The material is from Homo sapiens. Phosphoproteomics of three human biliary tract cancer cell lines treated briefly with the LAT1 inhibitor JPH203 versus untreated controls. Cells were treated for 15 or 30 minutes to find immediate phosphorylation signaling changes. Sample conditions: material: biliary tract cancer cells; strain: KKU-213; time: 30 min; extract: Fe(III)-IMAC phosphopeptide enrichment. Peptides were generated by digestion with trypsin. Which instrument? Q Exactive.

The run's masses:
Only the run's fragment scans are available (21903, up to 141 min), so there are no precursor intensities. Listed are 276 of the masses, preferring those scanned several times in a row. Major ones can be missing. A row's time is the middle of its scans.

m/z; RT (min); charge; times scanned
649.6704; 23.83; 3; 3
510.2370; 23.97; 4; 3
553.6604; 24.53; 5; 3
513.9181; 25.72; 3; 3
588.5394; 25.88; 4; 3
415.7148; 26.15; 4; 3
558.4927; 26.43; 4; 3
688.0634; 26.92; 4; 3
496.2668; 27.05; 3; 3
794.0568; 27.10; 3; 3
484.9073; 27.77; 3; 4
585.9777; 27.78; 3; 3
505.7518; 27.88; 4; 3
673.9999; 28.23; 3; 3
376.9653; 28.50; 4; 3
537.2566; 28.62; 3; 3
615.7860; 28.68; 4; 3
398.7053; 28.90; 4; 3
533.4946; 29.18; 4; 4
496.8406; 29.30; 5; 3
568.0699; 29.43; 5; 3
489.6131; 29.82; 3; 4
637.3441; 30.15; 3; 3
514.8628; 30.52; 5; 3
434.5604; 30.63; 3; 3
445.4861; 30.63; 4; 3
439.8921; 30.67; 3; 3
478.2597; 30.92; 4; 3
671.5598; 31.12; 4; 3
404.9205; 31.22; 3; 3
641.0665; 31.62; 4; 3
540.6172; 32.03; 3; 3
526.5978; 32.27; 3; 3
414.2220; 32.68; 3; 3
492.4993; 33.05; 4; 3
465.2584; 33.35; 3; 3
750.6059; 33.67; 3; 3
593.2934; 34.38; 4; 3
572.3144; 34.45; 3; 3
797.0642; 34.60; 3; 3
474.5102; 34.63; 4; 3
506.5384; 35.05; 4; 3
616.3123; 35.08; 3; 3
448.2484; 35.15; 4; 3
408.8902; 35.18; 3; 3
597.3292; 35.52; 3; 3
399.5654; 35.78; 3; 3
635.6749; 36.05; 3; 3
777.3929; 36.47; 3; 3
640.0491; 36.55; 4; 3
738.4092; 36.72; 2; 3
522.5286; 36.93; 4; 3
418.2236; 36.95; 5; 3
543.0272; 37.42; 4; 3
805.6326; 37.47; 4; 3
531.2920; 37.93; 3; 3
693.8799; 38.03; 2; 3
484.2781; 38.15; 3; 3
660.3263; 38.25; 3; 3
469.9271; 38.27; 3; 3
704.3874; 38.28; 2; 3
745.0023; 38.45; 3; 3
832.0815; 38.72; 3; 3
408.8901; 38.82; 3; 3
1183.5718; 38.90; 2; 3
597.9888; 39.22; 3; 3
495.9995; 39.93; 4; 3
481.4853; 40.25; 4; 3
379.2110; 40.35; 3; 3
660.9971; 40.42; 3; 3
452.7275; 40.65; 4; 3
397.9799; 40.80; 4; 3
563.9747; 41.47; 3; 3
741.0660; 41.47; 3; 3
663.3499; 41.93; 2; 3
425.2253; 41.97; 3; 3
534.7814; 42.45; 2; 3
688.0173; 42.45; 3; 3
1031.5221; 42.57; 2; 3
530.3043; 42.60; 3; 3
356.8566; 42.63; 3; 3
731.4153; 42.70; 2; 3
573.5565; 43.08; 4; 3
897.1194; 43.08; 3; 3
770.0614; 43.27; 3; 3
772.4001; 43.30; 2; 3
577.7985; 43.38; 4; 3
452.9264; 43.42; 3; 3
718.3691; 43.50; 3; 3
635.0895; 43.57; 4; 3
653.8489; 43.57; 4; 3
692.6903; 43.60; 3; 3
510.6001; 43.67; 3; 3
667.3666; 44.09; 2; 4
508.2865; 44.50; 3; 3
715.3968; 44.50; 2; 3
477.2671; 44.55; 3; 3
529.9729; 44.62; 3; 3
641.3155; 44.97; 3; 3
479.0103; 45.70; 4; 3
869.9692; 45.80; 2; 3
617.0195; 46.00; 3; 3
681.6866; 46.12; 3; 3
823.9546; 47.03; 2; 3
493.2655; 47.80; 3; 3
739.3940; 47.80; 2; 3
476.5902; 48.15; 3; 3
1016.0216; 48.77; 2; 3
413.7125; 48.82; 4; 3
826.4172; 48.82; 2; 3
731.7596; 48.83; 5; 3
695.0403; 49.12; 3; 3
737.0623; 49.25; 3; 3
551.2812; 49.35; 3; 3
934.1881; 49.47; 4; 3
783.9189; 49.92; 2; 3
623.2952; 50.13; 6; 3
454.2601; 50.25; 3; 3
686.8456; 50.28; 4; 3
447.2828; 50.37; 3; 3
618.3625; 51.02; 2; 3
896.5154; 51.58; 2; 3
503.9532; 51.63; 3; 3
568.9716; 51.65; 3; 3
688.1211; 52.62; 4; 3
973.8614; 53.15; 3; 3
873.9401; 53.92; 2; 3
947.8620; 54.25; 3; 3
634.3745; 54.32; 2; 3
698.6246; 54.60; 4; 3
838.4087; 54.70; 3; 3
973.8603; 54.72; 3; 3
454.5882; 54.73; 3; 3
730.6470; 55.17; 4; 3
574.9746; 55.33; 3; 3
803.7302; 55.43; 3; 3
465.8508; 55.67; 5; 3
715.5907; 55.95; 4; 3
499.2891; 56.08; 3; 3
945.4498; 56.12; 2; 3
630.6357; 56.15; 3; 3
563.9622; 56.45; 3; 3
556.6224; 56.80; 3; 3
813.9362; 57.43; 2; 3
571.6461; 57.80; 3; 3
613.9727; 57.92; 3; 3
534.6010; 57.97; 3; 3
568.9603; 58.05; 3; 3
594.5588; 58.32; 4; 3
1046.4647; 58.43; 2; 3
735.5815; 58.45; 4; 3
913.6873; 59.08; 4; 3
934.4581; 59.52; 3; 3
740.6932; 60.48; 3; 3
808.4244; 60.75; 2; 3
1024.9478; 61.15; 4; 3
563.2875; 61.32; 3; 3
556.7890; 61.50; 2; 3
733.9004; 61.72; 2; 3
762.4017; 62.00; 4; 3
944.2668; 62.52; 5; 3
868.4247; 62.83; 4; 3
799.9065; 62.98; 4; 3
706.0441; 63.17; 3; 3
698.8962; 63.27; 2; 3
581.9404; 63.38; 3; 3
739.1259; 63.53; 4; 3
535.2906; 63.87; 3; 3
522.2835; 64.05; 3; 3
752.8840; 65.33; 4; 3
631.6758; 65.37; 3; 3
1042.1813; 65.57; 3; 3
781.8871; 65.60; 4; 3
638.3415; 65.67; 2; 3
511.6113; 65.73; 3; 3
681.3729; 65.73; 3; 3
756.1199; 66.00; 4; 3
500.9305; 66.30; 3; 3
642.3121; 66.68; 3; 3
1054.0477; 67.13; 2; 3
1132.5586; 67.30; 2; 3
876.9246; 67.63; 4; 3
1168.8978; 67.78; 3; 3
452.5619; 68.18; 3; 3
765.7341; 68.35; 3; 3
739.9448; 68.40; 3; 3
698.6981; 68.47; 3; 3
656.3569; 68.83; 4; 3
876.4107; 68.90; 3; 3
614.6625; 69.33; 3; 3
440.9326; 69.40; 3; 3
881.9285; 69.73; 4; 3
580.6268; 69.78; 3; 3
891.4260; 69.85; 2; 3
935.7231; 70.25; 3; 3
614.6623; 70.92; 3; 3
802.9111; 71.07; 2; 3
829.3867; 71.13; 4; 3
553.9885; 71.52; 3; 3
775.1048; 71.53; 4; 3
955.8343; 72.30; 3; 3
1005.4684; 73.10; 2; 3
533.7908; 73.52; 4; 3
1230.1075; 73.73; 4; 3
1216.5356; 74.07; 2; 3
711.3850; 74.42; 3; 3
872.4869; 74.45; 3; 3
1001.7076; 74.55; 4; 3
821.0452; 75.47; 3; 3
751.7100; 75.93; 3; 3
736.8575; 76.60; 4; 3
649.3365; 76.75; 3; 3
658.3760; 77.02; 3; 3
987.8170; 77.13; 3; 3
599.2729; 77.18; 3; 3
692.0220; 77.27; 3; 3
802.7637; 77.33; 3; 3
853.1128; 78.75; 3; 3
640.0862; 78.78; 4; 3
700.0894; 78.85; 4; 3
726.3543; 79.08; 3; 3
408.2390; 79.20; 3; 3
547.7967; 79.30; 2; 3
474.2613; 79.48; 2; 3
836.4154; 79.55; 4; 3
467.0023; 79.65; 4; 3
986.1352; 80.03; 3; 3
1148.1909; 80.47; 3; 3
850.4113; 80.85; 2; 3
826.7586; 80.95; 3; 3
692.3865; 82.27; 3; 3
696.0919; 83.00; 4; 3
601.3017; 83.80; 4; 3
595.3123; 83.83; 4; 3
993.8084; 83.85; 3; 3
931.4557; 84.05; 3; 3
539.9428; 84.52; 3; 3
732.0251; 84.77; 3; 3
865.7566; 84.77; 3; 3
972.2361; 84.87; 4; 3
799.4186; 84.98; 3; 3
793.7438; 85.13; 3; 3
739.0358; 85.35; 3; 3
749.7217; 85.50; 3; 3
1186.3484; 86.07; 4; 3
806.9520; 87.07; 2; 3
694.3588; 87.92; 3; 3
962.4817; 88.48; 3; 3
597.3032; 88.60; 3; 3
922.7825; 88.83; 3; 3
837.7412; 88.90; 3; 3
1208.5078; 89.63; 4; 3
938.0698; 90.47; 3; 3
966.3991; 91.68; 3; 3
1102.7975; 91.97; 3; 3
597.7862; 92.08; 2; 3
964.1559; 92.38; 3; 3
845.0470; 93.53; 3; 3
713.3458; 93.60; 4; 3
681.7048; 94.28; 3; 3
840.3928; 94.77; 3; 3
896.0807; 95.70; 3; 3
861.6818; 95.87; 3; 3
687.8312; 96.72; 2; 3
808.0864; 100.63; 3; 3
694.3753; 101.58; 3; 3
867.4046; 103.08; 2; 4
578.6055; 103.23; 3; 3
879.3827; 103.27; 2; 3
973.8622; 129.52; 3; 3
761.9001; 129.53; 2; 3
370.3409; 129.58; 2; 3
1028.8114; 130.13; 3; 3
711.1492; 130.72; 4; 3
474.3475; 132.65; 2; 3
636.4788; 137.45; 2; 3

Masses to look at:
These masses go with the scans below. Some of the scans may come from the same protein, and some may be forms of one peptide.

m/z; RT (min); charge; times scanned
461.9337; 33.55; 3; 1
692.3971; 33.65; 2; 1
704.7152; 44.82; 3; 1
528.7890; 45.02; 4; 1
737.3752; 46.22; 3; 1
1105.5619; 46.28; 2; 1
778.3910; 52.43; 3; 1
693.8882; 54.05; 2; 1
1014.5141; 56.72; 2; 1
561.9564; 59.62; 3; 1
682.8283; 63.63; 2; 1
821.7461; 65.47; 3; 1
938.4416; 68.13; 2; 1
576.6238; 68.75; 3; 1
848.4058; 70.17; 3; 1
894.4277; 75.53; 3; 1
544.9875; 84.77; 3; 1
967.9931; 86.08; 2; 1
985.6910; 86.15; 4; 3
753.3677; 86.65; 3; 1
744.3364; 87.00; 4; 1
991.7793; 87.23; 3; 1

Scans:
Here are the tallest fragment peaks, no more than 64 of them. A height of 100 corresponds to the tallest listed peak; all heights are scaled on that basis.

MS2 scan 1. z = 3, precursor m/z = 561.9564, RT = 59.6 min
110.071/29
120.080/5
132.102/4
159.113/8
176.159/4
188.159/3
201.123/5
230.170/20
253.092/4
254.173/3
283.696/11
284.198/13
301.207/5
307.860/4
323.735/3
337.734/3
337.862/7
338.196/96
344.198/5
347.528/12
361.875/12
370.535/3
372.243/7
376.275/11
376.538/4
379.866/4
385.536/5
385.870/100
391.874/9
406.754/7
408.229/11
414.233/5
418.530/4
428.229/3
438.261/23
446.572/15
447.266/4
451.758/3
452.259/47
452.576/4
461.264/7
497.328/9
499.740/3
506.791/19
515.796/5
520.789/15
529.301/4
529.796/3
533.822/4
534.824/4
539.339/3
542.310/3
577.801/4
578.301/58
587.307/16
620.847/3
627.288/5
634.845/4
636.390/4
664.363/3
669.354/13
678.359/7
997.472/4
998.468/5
Ion assignments:
mz,ion
132.102,y_1
337.734,b_2^2
627.288,b_6^2
372.243,b_3-H3PO4^2
452.259,b_4-H3PO4^2
520.789,b_5-H3PO4^2
578.301,b_6-H3PO4^2
634.845,b_7-H3PO4^2
678.359,b_8-H3PO4^2
529.301,precursor-H3PO4^3
110.071,imm(H)
230.170,whole tag
Putative peptide: (tmt)-SK(tmt)S(ph)C(cam)HDLSVL
Match probability: 85%
Alternative assignments: (tmt)-S(ph)K(tmt)SC(cam)HDLSVL (prob. 10%)

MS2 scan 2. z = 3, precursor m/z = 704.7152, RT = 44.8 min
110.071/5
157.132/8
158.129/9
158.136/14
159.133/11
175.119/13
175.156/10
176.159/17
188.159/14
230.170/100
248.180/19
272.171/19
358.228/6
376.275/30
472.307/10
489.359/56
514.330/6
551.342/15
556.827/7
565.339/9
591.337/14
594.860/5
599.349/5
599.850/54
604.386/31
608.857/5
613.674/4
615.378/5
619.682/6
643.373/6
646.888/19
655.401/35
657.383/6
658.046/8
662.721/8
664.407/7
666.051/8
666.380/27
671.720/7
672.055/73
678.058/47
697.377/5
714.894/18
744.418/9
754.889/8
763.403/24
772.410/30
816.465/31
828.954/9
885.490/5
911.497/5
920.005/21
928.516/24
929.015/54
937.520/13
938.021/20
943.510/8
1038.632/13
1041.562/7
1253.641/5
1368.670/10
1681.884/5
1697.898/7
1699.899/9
Ion assignments:
mz,ion
376.275,y_1
489.359,y_2
604.386,y_3
816.465,y_5
358.228,b_1
514.330,b_2
643.373,b_3
772.410,b_4
565.339,b_5^2
885.490,y_6-H3PO4
556.827,b_5-NH3^2
599.850,b_6-H3PO4^2
763.403,b_9-H3PO4^2
615.378,a_3
744.418,a_4
672.055,precursor-H3PO4^3
230.170,whole tag
Putative peptide: (tmt)-QREEK(tmt)S(ph)PDDLK(tmt)
Match probability: 99%
Alternative assignments: none found

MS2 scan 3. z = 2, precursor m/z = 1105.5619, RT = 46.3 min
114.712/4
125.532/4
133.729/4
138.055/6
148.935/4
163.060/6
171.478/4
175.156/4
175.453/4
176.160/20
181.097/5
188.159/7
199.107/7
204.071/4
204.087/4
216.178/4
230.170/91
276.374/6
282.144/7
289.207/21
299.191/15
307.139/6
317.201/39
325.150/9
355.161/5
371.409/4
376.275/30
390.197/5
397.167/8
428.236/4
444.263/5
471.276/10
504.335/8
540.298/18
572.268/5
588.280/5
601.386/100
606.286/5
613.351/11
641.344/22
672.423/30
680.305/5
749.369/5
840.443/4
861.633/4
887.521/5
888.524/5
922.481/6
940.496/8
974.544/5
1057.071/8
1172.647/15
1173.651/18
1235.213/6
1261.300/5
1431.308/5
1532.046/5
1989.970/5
Ion assignments:
mz,ion
376.275,y_1
504.335,y_2
601.386,y_3
672.423,y_4
887.521,y_6
974.544,y_7
1172.647,y_9
317.201,b_1
471.276,b_3
540.298,b_4-H3PO4
641.344,b_5-H3PO4
940.496,b_8-H3PO4
289.207,a_1
181.097,TP-H2O internal
199.107,TP internal
572.268,PTSSQA internal
230.170,whole tag
888.524,y_6 iso1
1173.651,y_9 iso1
Putative peptide: (tmt)-SPGS(ph)TPTTPTSSQAPQK(tmt)
Match probability: 45%
Alternative assignments: (tmt)-SPGST(ph)PTTPTSSQAPQK(tmt) (prob. 40%); (tmt)-SPGSTPTT(ph)PTSSQAPQK(tmt) (prob. 5%)

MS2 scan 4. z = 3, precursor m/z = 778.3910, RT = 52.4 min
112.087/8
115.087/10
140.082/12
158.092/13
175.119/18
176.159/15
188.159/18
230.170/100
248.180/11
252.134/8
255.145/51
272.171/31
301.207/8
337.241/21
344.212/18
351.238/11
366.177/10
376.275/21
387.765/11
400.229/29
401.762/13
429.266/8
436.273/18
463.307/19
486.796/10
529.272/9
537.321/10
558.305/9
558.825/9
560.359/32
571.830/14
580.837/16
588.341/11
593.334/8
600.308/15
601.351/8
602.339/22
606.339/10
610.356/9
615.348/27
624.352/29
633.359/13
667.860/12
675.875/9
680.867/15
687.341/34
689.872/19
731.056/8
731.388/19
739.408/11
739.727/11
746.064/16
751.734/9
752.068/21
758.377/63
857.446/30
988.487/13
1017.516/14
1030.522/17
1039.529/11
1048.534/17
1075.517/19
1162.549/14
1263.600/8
Ion assignments:
mz,ion
175.119,y_1
272.171,y_2
400.229,y_3
529.272,y_4
600.308,y_5
687.341,y_6
758.377,y_7
857.446,y_8
988.487,y_9
1075.517,y_10
1162.549,y_11
1263.600,y_12
344.212,b_1
351.238,b_2^2
401.762,b_3^2
158.092,y_1-NH3
255.145,y_2-NH3
436.273,b_4-H3PO4^2
486.796,b_5-H3PO4^2
537.321,b_6-H3PO4^2
580.837,b_7-H3PO4^2
624.352,b_8-H3PO4^2
689.872,b_9-H3PO4^2
739.408,b_10-H3PO4^2
112.087,imm(R-NH3)
230.170,whole tag
Putative peptide: (tmt)-NK(tmt)TS(ph)TTSSMVASAEQPR
Match probability: 90%
Alternative assignments: none found

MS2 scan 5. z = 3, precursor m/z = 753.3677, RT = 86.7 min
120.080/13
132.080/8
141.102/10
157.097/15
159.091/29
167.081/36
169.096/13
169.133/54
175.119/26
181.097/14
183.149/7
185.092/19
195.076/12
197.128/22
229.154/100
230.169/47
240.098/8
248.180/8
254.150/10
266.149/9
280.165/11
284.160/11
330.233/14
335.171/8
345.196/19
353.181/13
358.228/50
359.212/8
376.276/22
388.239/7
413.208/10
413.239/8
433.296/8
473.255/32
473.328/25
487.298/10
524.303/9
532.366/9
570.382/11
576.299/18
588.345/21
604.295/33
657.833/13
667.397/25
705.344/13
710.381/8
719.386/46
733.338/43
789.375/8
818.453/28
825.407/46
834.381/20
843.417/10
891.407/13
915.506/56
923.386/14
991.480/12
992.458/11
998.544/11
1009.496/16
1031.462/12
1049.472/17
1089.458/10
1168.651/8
Ion assignments:
mz,ion
175.119,y_1
487.298,y_4
588.345,y_5
719.386,y_6
818.453,y_7
915.506,y_8
359.212,b_1
473.255,b_2
604.295,b_3
733.338,b_4
834.381,b_5
891.407,b_6
992.458,b_7
1049.472,b_8
998.544,y_9-H3PO4
1168.651,y_11-H3PO4
1031.462,b_8-H2O
576.299,a_3
705.344,a_4
230.169,whole tag
Putative peptide: (tmt)-ENMETGTGLT(ph)PVMTQALR
Match probability: 90%
Alternative assignments: none found

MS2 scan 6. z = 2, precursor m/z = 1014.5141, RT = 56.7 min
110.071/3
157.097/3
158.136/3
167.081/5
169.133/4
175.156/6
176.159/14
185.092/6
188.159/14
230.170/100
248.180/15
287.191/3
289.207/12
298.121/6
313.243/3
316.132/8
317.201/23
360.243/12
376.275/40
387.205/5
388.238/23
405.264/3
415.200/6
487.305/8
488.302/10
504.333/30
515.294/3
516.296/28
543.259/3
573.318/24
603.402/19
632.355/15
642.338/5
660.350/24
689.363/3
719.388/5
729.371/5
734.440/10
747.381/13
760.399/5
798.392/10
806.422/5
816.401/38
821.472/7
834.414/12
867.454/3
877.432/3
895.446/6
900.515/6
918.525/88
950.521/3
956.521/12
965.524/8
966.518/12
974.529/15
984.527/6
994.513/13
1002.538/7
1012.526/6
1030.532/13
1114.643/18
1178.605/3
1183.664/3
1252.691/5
Ion assignments:
mz,ion
376.275,y_1
504.333,y_2
603.402,y_3
734.440,y_4
821.472,y_5
918.525,y_6
1114.643,y_8
317.201,b_1
388.238,b_2
516.296,b_3
573.318,b_4
660.350,b_5
747.381,b_6
487.305,y_2-NH3
900.515,y_6-H2O
1183.664,y_9-H3PO4
642.338,b_5-H2O
729.371,b_6-H2O
816.401,b_7-H3PO4
1012.526,b_9-H3PO4
289.207,a_1
360.243,a_2
488.302,a_3
632.355,a_5
719.388,a_6
965.524,precursor-H3PO4^2
157.097,PS-CO internal
167.081,PS-H2O internal
185.092,PS internal
298.121,PSM-H2O internal
316.132,PSM internal
415.200,VPSM internal
543.259,PSMVQ internal
230.170,whole tag
Putative peptide: (tmt)-SAQGSSS(ph)PVPSMVQK(tmt)
Match probability: 99%
Alternative assignments: none found

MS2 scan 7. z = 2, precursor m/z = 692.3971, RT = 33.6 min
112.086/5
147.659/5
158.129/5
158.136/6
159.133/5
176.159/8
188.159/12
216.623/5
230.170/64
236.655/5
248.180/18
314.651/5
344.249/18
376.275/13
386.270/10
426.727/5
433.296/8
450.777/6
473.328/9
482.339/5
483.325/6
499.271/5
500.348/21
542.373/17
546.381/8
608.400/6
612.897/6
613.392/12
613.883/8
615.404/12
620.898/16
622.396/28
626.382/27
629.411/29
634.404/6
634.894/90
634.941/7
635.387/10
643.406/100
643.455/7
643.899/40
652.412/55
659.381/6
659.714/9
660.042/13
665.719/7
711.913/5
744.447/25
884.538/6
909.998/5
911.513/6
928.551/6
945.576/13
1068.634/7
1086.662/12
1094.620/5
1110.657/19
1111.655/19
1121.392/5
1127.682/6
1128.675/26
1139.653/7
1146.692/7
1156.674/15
Ion assignments:
mz,ion
376.275,y_1
433.296,y_2
546.381,y_3
386.270,b_1
542.373,b_2
615.404,y_4-H3PO4
744.447,y_5-H3PO4
450.777,y_6-H3PO4^2
643.406,precursor-H3PO4^2
112.086,imm(R-NH3)
230.170,whole tag
Putative peptide: (tmt)-RRES(ph)LGK(tmt)
Match probability: 99%
Alternative assignments: none found

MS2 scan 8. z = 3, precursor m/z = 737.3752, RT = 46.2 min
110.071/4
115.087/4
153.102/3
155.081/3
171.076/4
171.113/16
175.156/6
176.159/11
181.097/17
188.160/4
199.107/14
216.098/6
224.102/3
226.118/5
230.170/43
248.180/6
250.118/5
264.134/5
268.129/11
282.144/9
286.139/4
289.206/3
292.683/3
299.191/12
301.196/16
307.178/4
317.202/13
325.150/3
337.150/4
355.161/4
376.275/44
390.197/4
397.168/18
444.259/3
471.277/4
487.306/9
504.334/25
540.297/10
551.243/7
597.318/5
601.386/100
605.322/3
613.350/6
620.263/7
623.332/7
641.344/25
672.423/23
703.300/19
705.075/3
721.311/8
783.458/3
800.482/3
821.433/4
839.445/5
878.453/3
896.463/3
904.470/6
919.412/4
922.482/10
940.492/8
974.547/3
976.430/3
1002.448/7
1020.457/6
Ion assignments:
mz,ion
376.275,y_1
504.334,y_2
601.386,y_3
301.196,y_3^2
672.423,y_4
800.482,y_5
444.259,y_6^2
974.547,y_7
605.322,y_16^3
397.168,b_1
551.243,b_3
487.306,y_2-NH3
292.683,y_3-NH3^2
783.458,y_5-NH3
821.433,y_14-H2O^2
540.297,b_4-H3PO4
620.263,b_4-H2O
641.344,b_5-H3PO4
721.311,b_5-H2O
839.445,b_7-H3PO4
919.412,b_7-H2O
940.492,b_8-H3PO4
1020.457,b_8-H2O
155.081,PG internal
171.113,TP-CO internal
181.097,TP-H2O internal
199.107,TP internal
216.098,SQ internal
226.118,PQ internal
268.129,STP-H2O internal
286.139,STP internal
230.170,whole tag
Putative peptide: (tmt)-S(ph)PGSTPTTPTSSQAPQK(tmt)
Match probability: 60%
Alternative assignments: (tmt)-SPGST(ph)PTTPTSSQAPQK(tmt) (prob. 20%); (tmt)-SPGS(ph)TPTTPTSSQAPQK(tmt) (prob. 15%)

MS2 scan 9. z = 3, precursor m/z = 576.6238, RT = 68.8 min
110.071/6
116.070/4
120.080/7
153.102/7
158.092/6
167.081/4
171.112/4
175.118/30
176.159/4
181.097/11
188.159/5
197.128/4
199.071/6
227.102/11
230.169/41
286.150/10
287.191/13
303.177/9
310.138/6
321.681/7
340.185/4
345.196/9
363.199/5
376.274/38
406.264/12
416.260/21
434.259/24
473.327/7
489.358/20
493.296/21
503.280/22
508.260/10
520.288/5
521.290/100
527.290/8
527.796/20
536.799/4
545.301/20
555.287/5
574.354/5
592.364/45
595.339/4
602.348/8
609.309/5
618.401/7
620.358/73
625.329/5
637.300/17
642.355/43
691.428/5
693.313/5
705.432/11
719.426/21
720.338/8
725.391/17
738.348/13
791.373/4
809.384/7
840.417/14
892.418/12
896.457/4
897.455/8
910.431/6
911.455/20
Ion assignments:
mz,ion
175.118,y_1
303.177,y_2
416.260,y_3
545.301,y_4
642.355,y_5
321.681,y_5^2
287.191,b_1
434.259,b_2
521.290,b_3
620.358,b_4
719.426,b_5
158.092,y_1-NH3
286.150,y_2-NH3
527.290,y_4-H2O
625.329,y_5-NH3
725.391,y_6-H3PO4
363.199,y_6-H3PO4^2
840.417,y_7-H3PO4
911.455,y_8-H3PO4
503.280,b_3-H2O
602.348,b_4-H2O
406.264,a_2
493.296,a_3
592.364,a_4
691.428,a_5
171.112,VA internal
227.102,PE internal
340.185,PEL internal
120.080,imm(F)
230.169,whole tag
Putative peptide: (tmt)-GFSVVADT(ph)PELQR
Match probability: 99%
Alternative assignments: none found

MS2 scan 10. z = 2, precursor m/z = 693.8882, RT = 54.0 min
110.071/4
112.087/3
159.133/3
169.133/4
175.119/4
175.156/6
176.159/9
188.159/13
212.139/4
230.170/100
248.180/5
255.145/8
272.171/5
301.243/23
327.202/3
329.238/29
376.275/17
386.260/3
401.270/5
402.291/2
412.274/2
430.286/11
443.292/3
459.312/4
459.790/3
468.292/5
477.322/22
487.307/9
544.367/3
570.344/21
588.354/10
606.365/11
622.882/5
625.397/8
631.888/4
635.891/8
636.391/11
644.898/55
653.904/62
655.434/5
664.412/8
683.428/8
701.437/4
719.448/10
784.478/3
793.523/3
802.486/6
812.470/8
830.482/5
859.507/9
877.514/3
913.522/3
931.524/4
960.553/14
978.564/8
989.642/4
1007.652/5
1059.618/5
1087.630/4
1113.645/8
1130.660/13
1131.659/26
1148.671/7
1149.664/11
Ion assignments:
mz,ion
376.275,y_1
477.322,y_2
606.365,y_3
719.448,y_4
329.238,b_1
430.286,b_2
487.307,b_3
588.354,y_3-H2O
701.437,y_4-H2O
802.486,y_5-H3PO4
859.507,y_6-H3PO4
960.553,y_7-H3PO4
412.274,b_2-H2O
570.344,b_4-H3PO4
683.428,b_5-H3PO4
812.470,b_6-H3PO4
913.522,b_7-H3PO4
301.243,a_1
402.291,a_2
459.312,a_3
644.898,precursor-H3PO4^2
230.170,whole tag
Putative peptide: (tmt)-VTGT(ph)LETK(tmt)
Match probability: 99%
Alternative assignments: none found

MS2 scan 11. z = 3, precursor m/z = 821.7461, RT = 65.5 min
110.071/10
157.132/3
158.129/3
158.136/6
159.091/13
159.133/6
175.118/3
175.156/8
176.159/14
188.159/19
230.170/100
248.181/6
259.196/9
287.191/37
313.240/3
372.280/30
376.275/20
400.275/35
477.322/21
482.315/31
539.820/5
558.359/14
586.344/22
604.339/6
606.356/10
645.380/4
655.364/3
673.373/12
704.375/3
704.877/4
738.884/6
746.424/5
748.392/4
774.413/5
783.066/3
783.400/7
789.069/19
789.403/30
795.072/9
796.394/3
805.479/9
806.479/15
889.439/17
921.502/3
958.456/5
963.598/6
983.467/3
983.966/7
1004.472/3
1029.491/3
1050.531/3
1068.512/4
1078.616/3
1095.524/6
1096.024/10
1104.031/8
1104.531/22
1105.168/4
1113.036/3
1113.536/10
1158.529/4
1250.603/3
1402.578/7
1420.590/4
Ion assignments:
mz,ion
376.275,y_1
477.322,y_2
482.315,y_4^2
287.191,b_1
400.275,b_2
259.196,a_1
372.280,a_2
558.359,a_3
159.091,imm(W)
230.170,whole tag
Putative peptide: (tmt)-GLWSTDS(ph)AEEDK(tmt)ETK(tmt)
Match probability: 50%
Alternative assignments: (tmt)-GLWST(ph)DSAEEDK(tmt)ETK(tmt) (prob. 30%); (tmt)-GLWS(ph)TDSAEEDK(tmt)ETK(tmt) (prob. 15%)

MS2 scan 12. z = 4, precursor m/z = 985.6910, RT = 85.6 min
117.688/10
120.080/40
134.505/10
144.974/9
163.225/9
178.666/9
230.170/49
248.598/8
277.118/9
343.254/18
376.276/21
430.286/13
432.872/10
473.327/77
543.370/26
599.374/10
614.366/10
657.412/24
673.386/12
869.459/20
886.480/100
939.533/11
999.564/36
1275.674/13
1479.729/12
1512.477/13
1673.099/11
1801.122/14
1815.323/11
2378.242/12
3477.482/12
Ion assignments:
mz,ion
376.276,y_1
473.327,y_2
343.254,b_1
430.286,b_2
543.370,b_3
657.412,b_4
886.480,b_6
999.564,b_7
1275.674,b_9
673.386,y_8-H3PO4^2
869.459,b_6-NH3
277.118,FE internal
120.080,imm(F)
230.170,whole tag
Putative peptide: (tmt)-LSLNNDIFEANS(ph)DS(ph)DQQSETK(tmt)EDTS(ph)PK(tmt)
Match probability: 20%
Alternative assignments: (tmt)-LSLNNDIFEANS(ph)DSDQQS(ph)ETK(tmt)EDTS(ph)PK(tmt) (prob. 15%); (tmt)-LSLNNDIFEANSDS(ph)DQQS(ph)ETK(tmt)EDTS(ph)PK(tmt) (prob. 15%); anything else (prob. 50%)

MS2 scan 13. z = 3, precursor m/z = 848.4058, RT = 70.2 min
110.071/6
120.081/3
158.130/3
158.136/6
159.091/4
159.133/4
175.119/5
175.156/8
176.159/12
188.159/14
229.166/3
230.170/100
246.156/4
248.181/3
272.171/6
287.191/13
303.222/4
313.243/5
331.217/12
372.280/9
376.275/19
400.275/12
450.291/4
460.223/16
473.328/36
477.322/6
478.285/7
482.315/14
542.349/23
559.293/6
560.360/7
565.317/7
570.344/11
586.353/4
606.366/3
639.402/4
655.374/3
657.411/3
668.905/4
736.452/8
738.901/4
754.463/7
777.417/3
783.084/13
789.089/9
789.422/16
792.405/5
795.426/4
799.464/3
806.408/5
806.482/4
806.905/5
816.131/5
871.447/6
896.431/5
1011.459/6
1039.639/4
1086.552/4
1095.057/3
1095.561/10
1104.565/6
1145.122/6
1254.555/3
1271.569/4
Ion assignments:
mz,ion
376.275,y_1
477.322,y_2
606.366,y_3
482.315,y_4^2
287.191,b_1
400.275,b_2
586.353,b_3
738.901,y_9-H3PO4^2
655.374,b_4-H3PO4
871.447,b_6-H3PO4
372.280,a_2
159.091,imm(W)
230.170,whole tag
Putative peptide: (tmt)-GLWS(ph)TDS(ph)AEEDK(tmt)ETK(tmt)
Match probability: 75%
Alternative assignments: (tmt)-GLWST(ph)DS(ph)AEEDK(tmt)ETK(tmt) (prob. 25%)

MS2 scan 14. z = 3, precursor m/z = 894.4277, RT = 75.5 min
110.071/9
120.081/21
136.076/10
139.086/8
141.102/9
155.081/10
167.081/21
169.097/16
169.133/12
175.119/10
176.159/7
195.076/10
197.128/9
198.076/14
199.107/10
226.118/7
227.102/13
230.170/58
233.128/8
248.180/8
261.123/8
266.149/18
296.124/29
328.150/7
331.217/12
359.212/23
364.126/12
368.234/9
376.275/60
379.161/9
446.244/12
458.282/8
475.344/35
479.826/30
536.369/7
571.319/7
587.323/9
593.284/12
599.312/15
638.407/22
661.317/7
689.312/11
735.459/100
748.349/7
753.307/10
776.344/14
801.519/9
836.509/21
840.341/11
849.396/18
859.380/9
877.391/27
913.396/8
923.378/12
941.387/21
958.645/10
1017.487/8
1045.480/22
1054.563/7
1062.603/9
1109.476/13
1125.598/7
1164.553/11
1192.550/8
Ion assignments:
mz,ion
376.275,y_1
475.344,y_2
638.407,y_3
735.459,y_4
368.234,y_4^2
836.509,y_5
1062.603,y_7
359.212,b_1
446.244,b_2
593.284,b_3
753.307,b_4
840.341,b_5
941.387,b_6
1109.476,b_8
689.312,b_4-CH4SO
776.344,b_5-CH4SO
877.391,b_6-CH4SO
923.378,b_6-H2O
1045.480,b_8-CH4SO
1192.550,b_9-CH4SO
331.217,a_1
913.396,a_6
141.102,PA-CO internal
169.097,PA internal
169.133,PV-CO internal
197.128,PV internal
199.107,TP internal
227.102,PE internal
233.128,PY-CO internal
261.123,PY internal
328.150,PET internal
364.126,PVS(ph) internal
120.081,imm(F)
136.076,imm(Y)
230.170,whole tag
Putative peptide: (tmt)-ESM(ox)C(cam)STPAFPVS(ph)PETPYVK(tmt)
Match probability: 95%
Alternative assignments: none found

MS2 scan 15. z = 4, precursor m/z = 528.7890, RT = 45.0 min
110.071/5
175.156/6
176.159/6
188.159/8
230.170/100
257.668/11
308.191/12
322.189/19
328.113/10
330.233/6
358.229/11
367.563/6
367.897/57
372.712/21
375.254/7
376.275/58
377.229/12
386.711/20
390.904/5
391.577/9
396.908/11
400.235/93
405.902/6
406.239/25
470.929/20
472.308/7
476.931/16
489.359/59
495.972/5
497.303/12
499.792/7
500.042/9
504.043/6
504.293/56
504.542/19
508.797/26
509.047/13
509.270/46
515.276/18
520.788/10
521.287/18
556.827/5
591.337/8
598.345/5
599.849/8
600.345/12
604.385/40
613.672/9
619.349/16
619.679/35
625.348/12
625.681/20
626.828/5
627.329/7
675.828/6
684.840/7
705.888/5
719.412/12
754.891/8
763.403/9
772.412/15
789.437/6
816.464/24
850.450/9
The same neutral mass as scan 2, in a different charge state and at about the same time. The peaks in common include scan 2's b_1, b_4, y_1, y_2, y_3 and y_5.
Ion assignments:
mz,ion
376.275,y_1
489.359,y_2
604.385,y_3
719.412,y_4
816.464,y_5
358.229,b_1
257.668,b_2^2
322.189,b_3^2
772.412,b_4
386.711,b_4^2
377.229,b_5^3
497.303,b_2-NH3
556.827,b_5-NH3^2
599.849,b_6-H3PO4^2
705.888,b_8-H3PO4^2
763.403,b_9-H3PO4^2
330.233,a_1
504.293,precursor-H3PO4^4
328.113,PDD internal
230.170,whole tag
504.542,precursor-H3PO4^4 iso1
Putative peptide: (tmt)-QREEK(tmt)S(ph)PDDLK(tmt)
Match probability: 99%
Alternative assignments: none found

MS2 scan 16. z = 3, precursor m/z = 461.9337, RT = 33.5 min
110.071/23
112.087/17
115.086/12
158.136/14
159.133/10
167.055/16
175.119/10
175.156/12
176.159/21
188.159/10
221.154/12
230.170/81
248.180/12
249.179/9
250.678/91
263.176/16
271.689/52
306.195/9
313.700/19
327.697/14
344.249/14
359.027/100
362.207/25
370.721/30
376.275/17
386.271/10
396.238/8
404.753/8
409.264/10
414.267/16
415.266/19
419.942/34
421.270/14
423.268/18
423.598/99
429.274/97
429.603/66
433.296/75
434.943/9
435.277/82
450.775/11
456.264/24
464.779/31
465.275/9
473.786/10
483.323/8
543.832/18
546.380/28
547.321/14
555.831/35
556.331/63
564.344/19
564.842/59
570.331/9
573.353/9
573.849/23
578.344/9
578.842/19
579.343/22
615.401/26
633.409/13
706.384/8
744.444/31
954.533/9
The same neutral mass as scan 7, at another charge and at about the same time. The peaks in common include that scan's b_1, y_1, y_2 and y_3.
Ion assignments:
mz,ion
376.275,y_1
433.296,y_2
546.380,y_3
386.271,b_1
271.689,b_2^2
615.401,y_4-H3PO4
744.444,y_5-H3PO4
450.775,y_6-H3PO4^2
263.176,b_2-NH3^2
327.697,b_3-NH3^2
370.721,b_4-H3PO4^2
429.274,precursor-H3PO4^3
112.087,imm(R-NH3)
230.170,whole tag
Putative peptide: (tmt)-RRES(ph)LGK(tmt)
Match probability: 99%
Alternative assignments: none found

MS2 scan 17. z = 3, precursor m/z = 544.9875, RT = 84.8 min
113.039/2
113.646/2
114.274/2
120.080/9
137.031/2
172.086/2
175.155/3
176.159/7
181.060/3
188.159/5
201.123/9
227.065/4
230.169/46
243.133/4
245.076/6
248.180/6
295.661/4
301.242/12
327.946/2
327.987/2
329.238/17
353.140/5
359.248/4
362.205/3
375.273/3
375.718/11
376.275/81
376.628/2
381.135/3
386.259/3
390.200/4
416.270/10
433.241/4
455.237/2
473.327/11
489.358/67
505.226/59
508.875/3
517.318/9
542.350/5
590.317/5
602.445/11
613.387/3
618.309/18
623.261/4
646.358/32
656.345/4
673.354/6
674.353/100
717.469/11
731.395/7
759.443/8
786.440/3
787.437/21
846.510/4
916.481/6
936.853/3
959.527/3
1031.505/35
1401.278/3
Ion assignments:
mz,ion
376.275,y_1
489.358,y_2
602.445,y_3
717.469,y_4
846.510,y_5
329.238,b_1
416.270,b_2
674.353,b_4
787.437,b_5
916.481,b_6
1031.505,b_7
359.248,y_1-NH3
656.345,b_4-H2O
301.242,a_1
517.318,a_3
646.358,a_4
759.443,a_5
227.065,ED-H2O internal
243.133,EI internal
245.076,ED internal
230.169,whole tag
Putative peptide: (tmt)-VSEEIEDIIK(tmt)
Match probability: 99%
Alternative assignments: none found

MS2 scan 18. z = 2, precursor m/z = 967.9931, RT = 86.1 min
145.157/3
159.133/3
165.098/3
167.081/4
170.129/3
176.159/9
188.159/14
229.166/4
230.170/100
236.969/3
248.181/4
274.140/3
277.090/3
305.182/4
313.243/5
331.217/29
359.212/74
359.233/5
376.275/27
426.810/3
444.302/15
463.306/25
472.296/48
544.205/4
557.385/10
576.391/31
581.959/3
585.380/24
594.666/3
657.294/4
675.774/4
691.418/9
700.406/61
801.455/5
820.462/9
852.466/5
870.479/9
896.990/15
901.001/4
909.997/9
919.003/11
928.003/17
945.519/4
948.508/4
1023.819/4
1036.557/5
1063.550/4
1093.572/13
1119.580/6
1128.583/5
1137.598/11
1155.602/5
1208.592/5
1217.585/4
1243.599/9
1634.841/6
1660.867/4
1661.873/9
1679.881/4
Ion assignments:
mz,ion
376.275,y_1
463.306,y_2
576.391,y_3
691.418,y_4
820.462,y_5
359.212,b_1
472.296,b_2
585.380,b_3
700.406,b_4
801.455,b_5
1036.557,y_7-H3PO4
1137.598,y_8-H3PO4
870.479,b_6-H3PO4
331.217,a_1
444.302,a_2
557.385,a_3
919.003,precursor-H3PO4^2
230.170,whole tag
Putative peptide: (tmt)-ELLDTS(ph)FEDLSK(tmt)
Match probability: 98%
Alternative assignments: none found

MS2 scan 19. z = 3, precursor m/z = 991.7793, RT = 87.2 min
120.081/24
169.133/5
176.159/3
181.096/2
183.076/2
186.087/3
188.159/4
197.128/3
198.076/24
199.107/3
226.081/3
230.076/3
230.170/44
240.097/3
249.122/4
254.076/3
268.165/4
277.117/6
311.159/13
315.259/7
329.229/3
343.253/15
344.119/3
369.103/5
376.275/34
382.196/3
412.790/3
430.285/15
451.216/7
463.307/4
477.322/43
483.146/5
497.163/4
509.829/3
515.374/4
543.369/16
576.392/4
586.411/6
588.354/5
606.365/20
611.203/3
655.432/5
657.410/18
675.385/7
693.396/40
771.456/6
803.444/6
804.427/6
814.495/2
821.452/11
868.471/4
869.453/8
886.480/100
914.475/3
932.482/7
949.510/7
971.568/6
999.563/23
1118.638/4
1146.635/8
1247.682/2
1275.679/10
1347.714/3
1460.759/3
Ion assignments:
mz,ion
376.275,y_1
477.322,y_2
606.365,y_3
693.396,y_4
821.452,y_5
949.510,y_6
343.253,b_1
430.285,b_2
543.369,b_3
657.410,b_4
771.456,b_5
886.480,b_6
999.563,b_7
1146.635,b_8
1275.679,b_9
1460.759,b_11
588.354,y_3-H2O
675.385,y_4-H2O
803.444,y_5-H2O
804.427,y_5-NH3
932.482,y_6-NH3
868.471,b_6-H2O
869.453,b_6-NH3
315.259,a_1
515.374,a_3
971.568,a_7
1118.638,a_8
1247.682,a_9
186.087,AN internal
230.076,ND internal
249.122,FE-CO internal
277.117,FE internal
344.119,NND internal
120.081,imm(F)
230.170,whole tag
Putative peptide: (tmt)-LSLNNDIFEANS(ph)DS(ph)DQQSETK(tmt)
Match probability: 99%
Alternative assignments: none found

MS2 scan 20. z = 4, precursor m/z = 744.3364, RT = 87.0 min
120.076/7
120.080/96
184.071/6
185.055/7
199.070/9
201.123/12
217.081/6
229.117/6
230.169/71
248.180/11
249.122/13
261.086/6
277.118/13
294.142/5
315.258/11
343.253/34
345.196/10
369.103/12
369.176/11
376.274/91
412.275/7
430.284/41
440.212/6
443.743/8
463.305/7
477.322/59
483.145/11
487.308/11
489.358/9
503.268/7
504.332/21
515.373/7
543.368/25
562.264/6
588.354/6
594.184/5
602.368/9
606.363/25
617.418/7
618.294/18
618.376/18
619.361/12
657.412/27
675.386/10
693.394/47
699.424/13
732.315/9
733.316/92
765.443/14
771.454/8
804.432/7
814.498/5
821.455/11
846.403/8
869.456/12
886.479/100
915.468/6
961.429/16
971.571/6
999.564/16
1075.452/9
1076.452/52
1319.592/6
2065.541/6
Ion assignments:
mz,ion
376.274,y_1
477.322,y_2
606.363,y_3
693.394,y_4
821.455,y_5
343.253,b_1
430.284,b_2
543.368,b_3
657.412,b_4
771.454,b_5
886.479,b_6
999.564,b_7
588.354,y_3-H2O
675.386,y_4-H2O
804.432,y_5-NH3
412.275,b_2-H2O
869.456,b_6-NH3
315.258,a_1
515.373,a_3
971.571,a_7
199.070,SE-H2O internal
201.123,SL internal
217.081,SE internal
229.117,DI internal
249.122,FE-CO internal
277.118,FE internal
120.080,imm(F)
230.169,whole tag
Putative peptide: (tmt)-LSLNNDIFEANS(ph)DS(ph)DQQSETK(tmt) picked at isotope +1
Match probability: 95%
Alternative assignments: none found

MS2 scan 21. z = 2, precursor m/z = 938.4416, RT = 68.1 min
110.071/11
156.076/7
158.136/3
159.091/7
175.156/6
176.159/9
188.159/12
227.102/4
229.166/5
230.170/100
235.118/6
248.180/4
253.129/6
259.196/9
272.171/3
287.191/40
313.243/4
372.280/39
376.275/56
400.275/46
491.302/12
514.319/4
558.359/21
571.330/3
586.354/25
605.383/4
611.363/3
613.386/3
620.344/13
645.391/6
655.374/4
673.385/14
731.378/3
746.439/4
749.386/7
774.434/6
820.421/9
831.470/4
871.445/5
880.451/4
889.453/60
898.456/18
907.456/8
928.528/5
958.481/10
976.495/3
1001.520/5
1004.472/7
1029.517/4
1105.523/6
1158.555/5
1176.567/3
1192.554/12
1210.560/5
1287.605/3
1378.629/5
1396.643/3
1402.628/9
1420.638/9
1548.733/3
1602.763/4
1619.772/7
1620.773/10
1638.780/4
Ion assignments:
mz,ion
376.275,y_1
491.302,y_2
620.344,y_3
749.386,y_4
820.421,y_5
287.191,b_1
400.275,b_2
586.354,b_3
673.385,b_4
774.434,b_5
889.453,b_6
731.378,y_4-H2O
1004.472,y_7-H3PO4
1105.523,y_8-H3PO4
1192.554,y_9-H3PO4
1378.629,y_10-H3PO4
655.374,b_4-H2O
871.445,b_6-H2O
958.481,b_7-H3PO4
1029.517,b_8-H3PO4
1158.555,b_9-H3PO4
1287.605,b_10-H3PO4
1402.628,b_11-H3PO4
259.196,a_1
372.280,a_2
558.359,a_3
645.391,a_4
746.439,a_5
159.091,imm(W)
230.170,whole tag
Putative peptide: (tmt)-GLWSTDS(ph)AEEDK(tmt)
Match probability: 95%
Alternative assignments: none found

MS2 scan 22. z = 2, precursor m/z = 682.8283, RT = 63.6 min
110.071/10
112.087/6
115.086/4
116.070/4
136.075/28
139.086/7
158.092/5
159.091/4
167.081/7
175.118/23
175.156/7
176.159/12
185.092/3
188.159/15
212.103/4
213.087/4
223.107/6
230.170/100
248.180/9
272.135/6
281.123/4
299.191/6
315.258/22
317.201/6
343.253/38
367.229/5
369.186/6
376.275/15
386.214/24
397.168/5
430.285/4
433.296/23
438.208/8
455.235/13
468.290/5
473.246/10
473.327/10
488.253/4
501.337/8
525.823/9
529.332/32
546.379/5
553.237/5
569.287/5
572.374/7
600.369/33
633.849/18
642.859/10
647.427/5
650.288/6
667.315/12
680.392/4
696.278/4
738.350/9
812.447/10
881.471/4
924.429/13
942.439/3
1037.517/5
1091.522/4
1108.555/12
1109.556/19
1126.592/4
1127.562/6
Ion assignments:
mz,ion
175.118,y_1
386.214,y_3
343.253,b_1
529.332,b_2
600.369,b_3
812.447,b_5
158.092,y_1-NH3
272.135,y_2-NH3
369.186,y_3-NH3
455.235,y_4-H3PO4
667.315,y_6-H3PO4
738.350,y_7-H3PO4
924.429,y_8-H3PO4
881.471,b_6-H3PO4
315.258,a_1
501.337,a_2
572.374,a_3
112.087,imm(R-NH3)
159.091,imm(W)
230.170,whole tag
Putative peptide: (tmt)-LWAPDS(ph)PNR
Match probability: 90%
Alternative assignments: none found

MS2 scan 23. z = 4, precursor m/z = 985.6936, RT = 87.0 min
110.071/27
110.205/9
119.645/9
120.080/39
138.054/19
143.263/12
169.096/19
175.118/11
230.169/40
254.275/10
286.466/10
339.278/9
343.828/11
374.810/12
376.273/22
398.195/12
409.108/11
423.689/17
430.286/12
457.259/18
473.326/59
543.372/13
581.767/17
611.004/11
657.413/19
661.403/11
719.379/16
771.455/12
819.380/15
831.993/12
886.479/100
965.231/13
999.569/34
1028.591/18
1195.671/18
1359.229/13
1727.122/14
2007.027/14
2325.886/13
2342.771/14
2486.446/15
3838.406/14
Ion assignments:
mz,ion
376.273,y_1
473.326,y_2
661.403,y_4
430.286,b_2
543.372,b_3
657.413,b_4
771.455,b_5
886.479,b_6
999.569,b_7
120.080,imm(F)
230.169,whole tag
Putative peptide: (tmt)-LSLNNDIFEANS(ph)DS(ph)DQQS(ph)ETK(tmt)EDTSPK(tmt)
Match probability: 20%
Alternative assignments: (tmt)-LSLNNDIFEANS(ph)DS(ph)DQQSET(ph)K(tmt)EDTSPK(tmt) (prob. 15%); (tmt)-LSLNNDIFEANS(ph)DSDQQS(ph)ET(ph)K(tmt)EDTSPK(tmt) (prob. 15%); (tmt)-LSLNNDIFEANSDS(ph)DQQS(ph)ET(ph)K(tmt)EDTSPK(tmt) (prob. 10%); anything else (prob. 40%)

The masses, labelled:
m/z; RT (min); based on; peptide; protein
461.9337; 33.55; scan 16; (tmt)-RRES(ph)LGK(tmt); RRAD
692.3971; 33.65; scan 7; (tmt)-RRES(ph)LGK(tmt); RRAD
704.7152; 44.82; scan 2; (tmt)-QREEK(tmt)S(ph)PDDLK(tmt); MPHOSPH8
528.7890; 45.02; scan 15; (tmt)-QREEK(tmt)S(ph)PDDLK(tmt); MPHOSPH8
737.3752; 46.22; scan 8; (tmt)-S(ph)PGSTPTTPTSSQAPQK(tmt) (site uncertain); NUP214
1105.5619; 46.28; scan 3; (tmt)-SPGS(ph)TPTTPTSSQAPQK(tmt) (site uncertain); NUP214
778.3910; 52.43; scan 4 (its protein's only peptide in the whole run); (tmt)-NK(tmt)TS(ph)TTSSMVASAEQPR; PPP1R2 (or a close relative) (rests on one peptide)
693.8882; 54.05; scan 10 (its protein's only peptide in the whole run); (tmt)-VTGT(ph)LETK(tmt); VDAC2 (rests on one peptide)
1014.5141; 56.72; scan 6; (tmt)-SAQGSSS(ph)PVPSMVQK(tmt); NUP214
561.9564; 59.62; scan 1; (tmt)-SK(tmt)S(ph)C(cam)HDLSVL (site uncertain); RRAD (or a close relative)
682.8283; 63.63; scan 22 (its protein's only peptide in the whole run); (tmt)-LWAPDS(ph)PNR; PLAA (rests on one peptide)
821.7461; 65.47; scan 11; (tmt)-GLWSTDS(ph)AEEDK(tmt)ETK(tmt) (site uncertain); MPHOSPH8
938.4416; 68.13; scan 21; (tmt)-GLWSTDS(ph)AEEDK(tmt); MPHOSPH8
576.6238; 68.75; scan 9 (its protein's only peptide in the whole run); (tmt)-GFSVVADT(ph)PELQR; LASP1 (rests on one peptide)
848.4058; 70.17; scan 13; (tmt)-GLWS(ph)TDS(ph)AEEDK(tmt)ETK(tmt) (site uncertain); MPHOSPH8
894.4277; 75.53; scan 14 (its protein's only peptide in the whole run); (tmt)-ESM(ox)C(cam)STPAFPVS(ph)PETPYVK(tmt); TNS3 (rests on one peptide)
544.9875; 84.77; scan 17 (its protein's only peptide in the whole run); (tmt)-VSEEIEDIIK(tmt); GGCT (rests on one peptide)
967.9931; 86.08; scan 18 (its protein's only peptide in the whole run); (tmt)-ELLDTS(ph)FEDLSK(tmt); RPP38 (rests on one peptide)
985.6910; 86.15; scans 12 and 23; (tmt)-LSLNNDIFEANS(ph)DS(ph)DQQS(ph)ETK(tmt)EDTSPK(tmt) (only a guess); MPHOSPH8, if the peptide is right
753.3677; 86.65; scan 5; (tmt)-ENMETGTGLT(ph)PVMTQALR; PRR11
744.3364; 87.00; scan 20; (tmt)-LSLNNDIFEANS(ph)DS(ph)DQQSETK(tmt) picked at isotope +1; MPHOSPH8
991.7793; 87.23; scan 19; (tmt)-LSLNNDIFEANS(ph)DS(ph)DQQSETK(tmt); MPHOSPH8

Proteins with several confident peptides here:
- Scans 1, 7 and 16: 2 peptides of GTP-binding protein RAD (RRAD, P55042). These scans cover residues 270-276 and 299-308 of its 308 residues. 1 of the peptides could also come from a close relative.
- Scans 2, 11, 13, 15, 19, 20 and 21: 4 peptides of M-phase phosphoprotein 8 (MPHOSPH8, Q99549). These scans cover residues 125-145, 159-169 and 397-411 of its 860 residues. Scans 12 and 23 may belong here too.
- Scans 3, 6 and 8: 2 peptides of Nuclear pore complex protein Nup214 (NUP214, P35658). These scans cover residues 430-446 and 651-665 of its 2090 residues.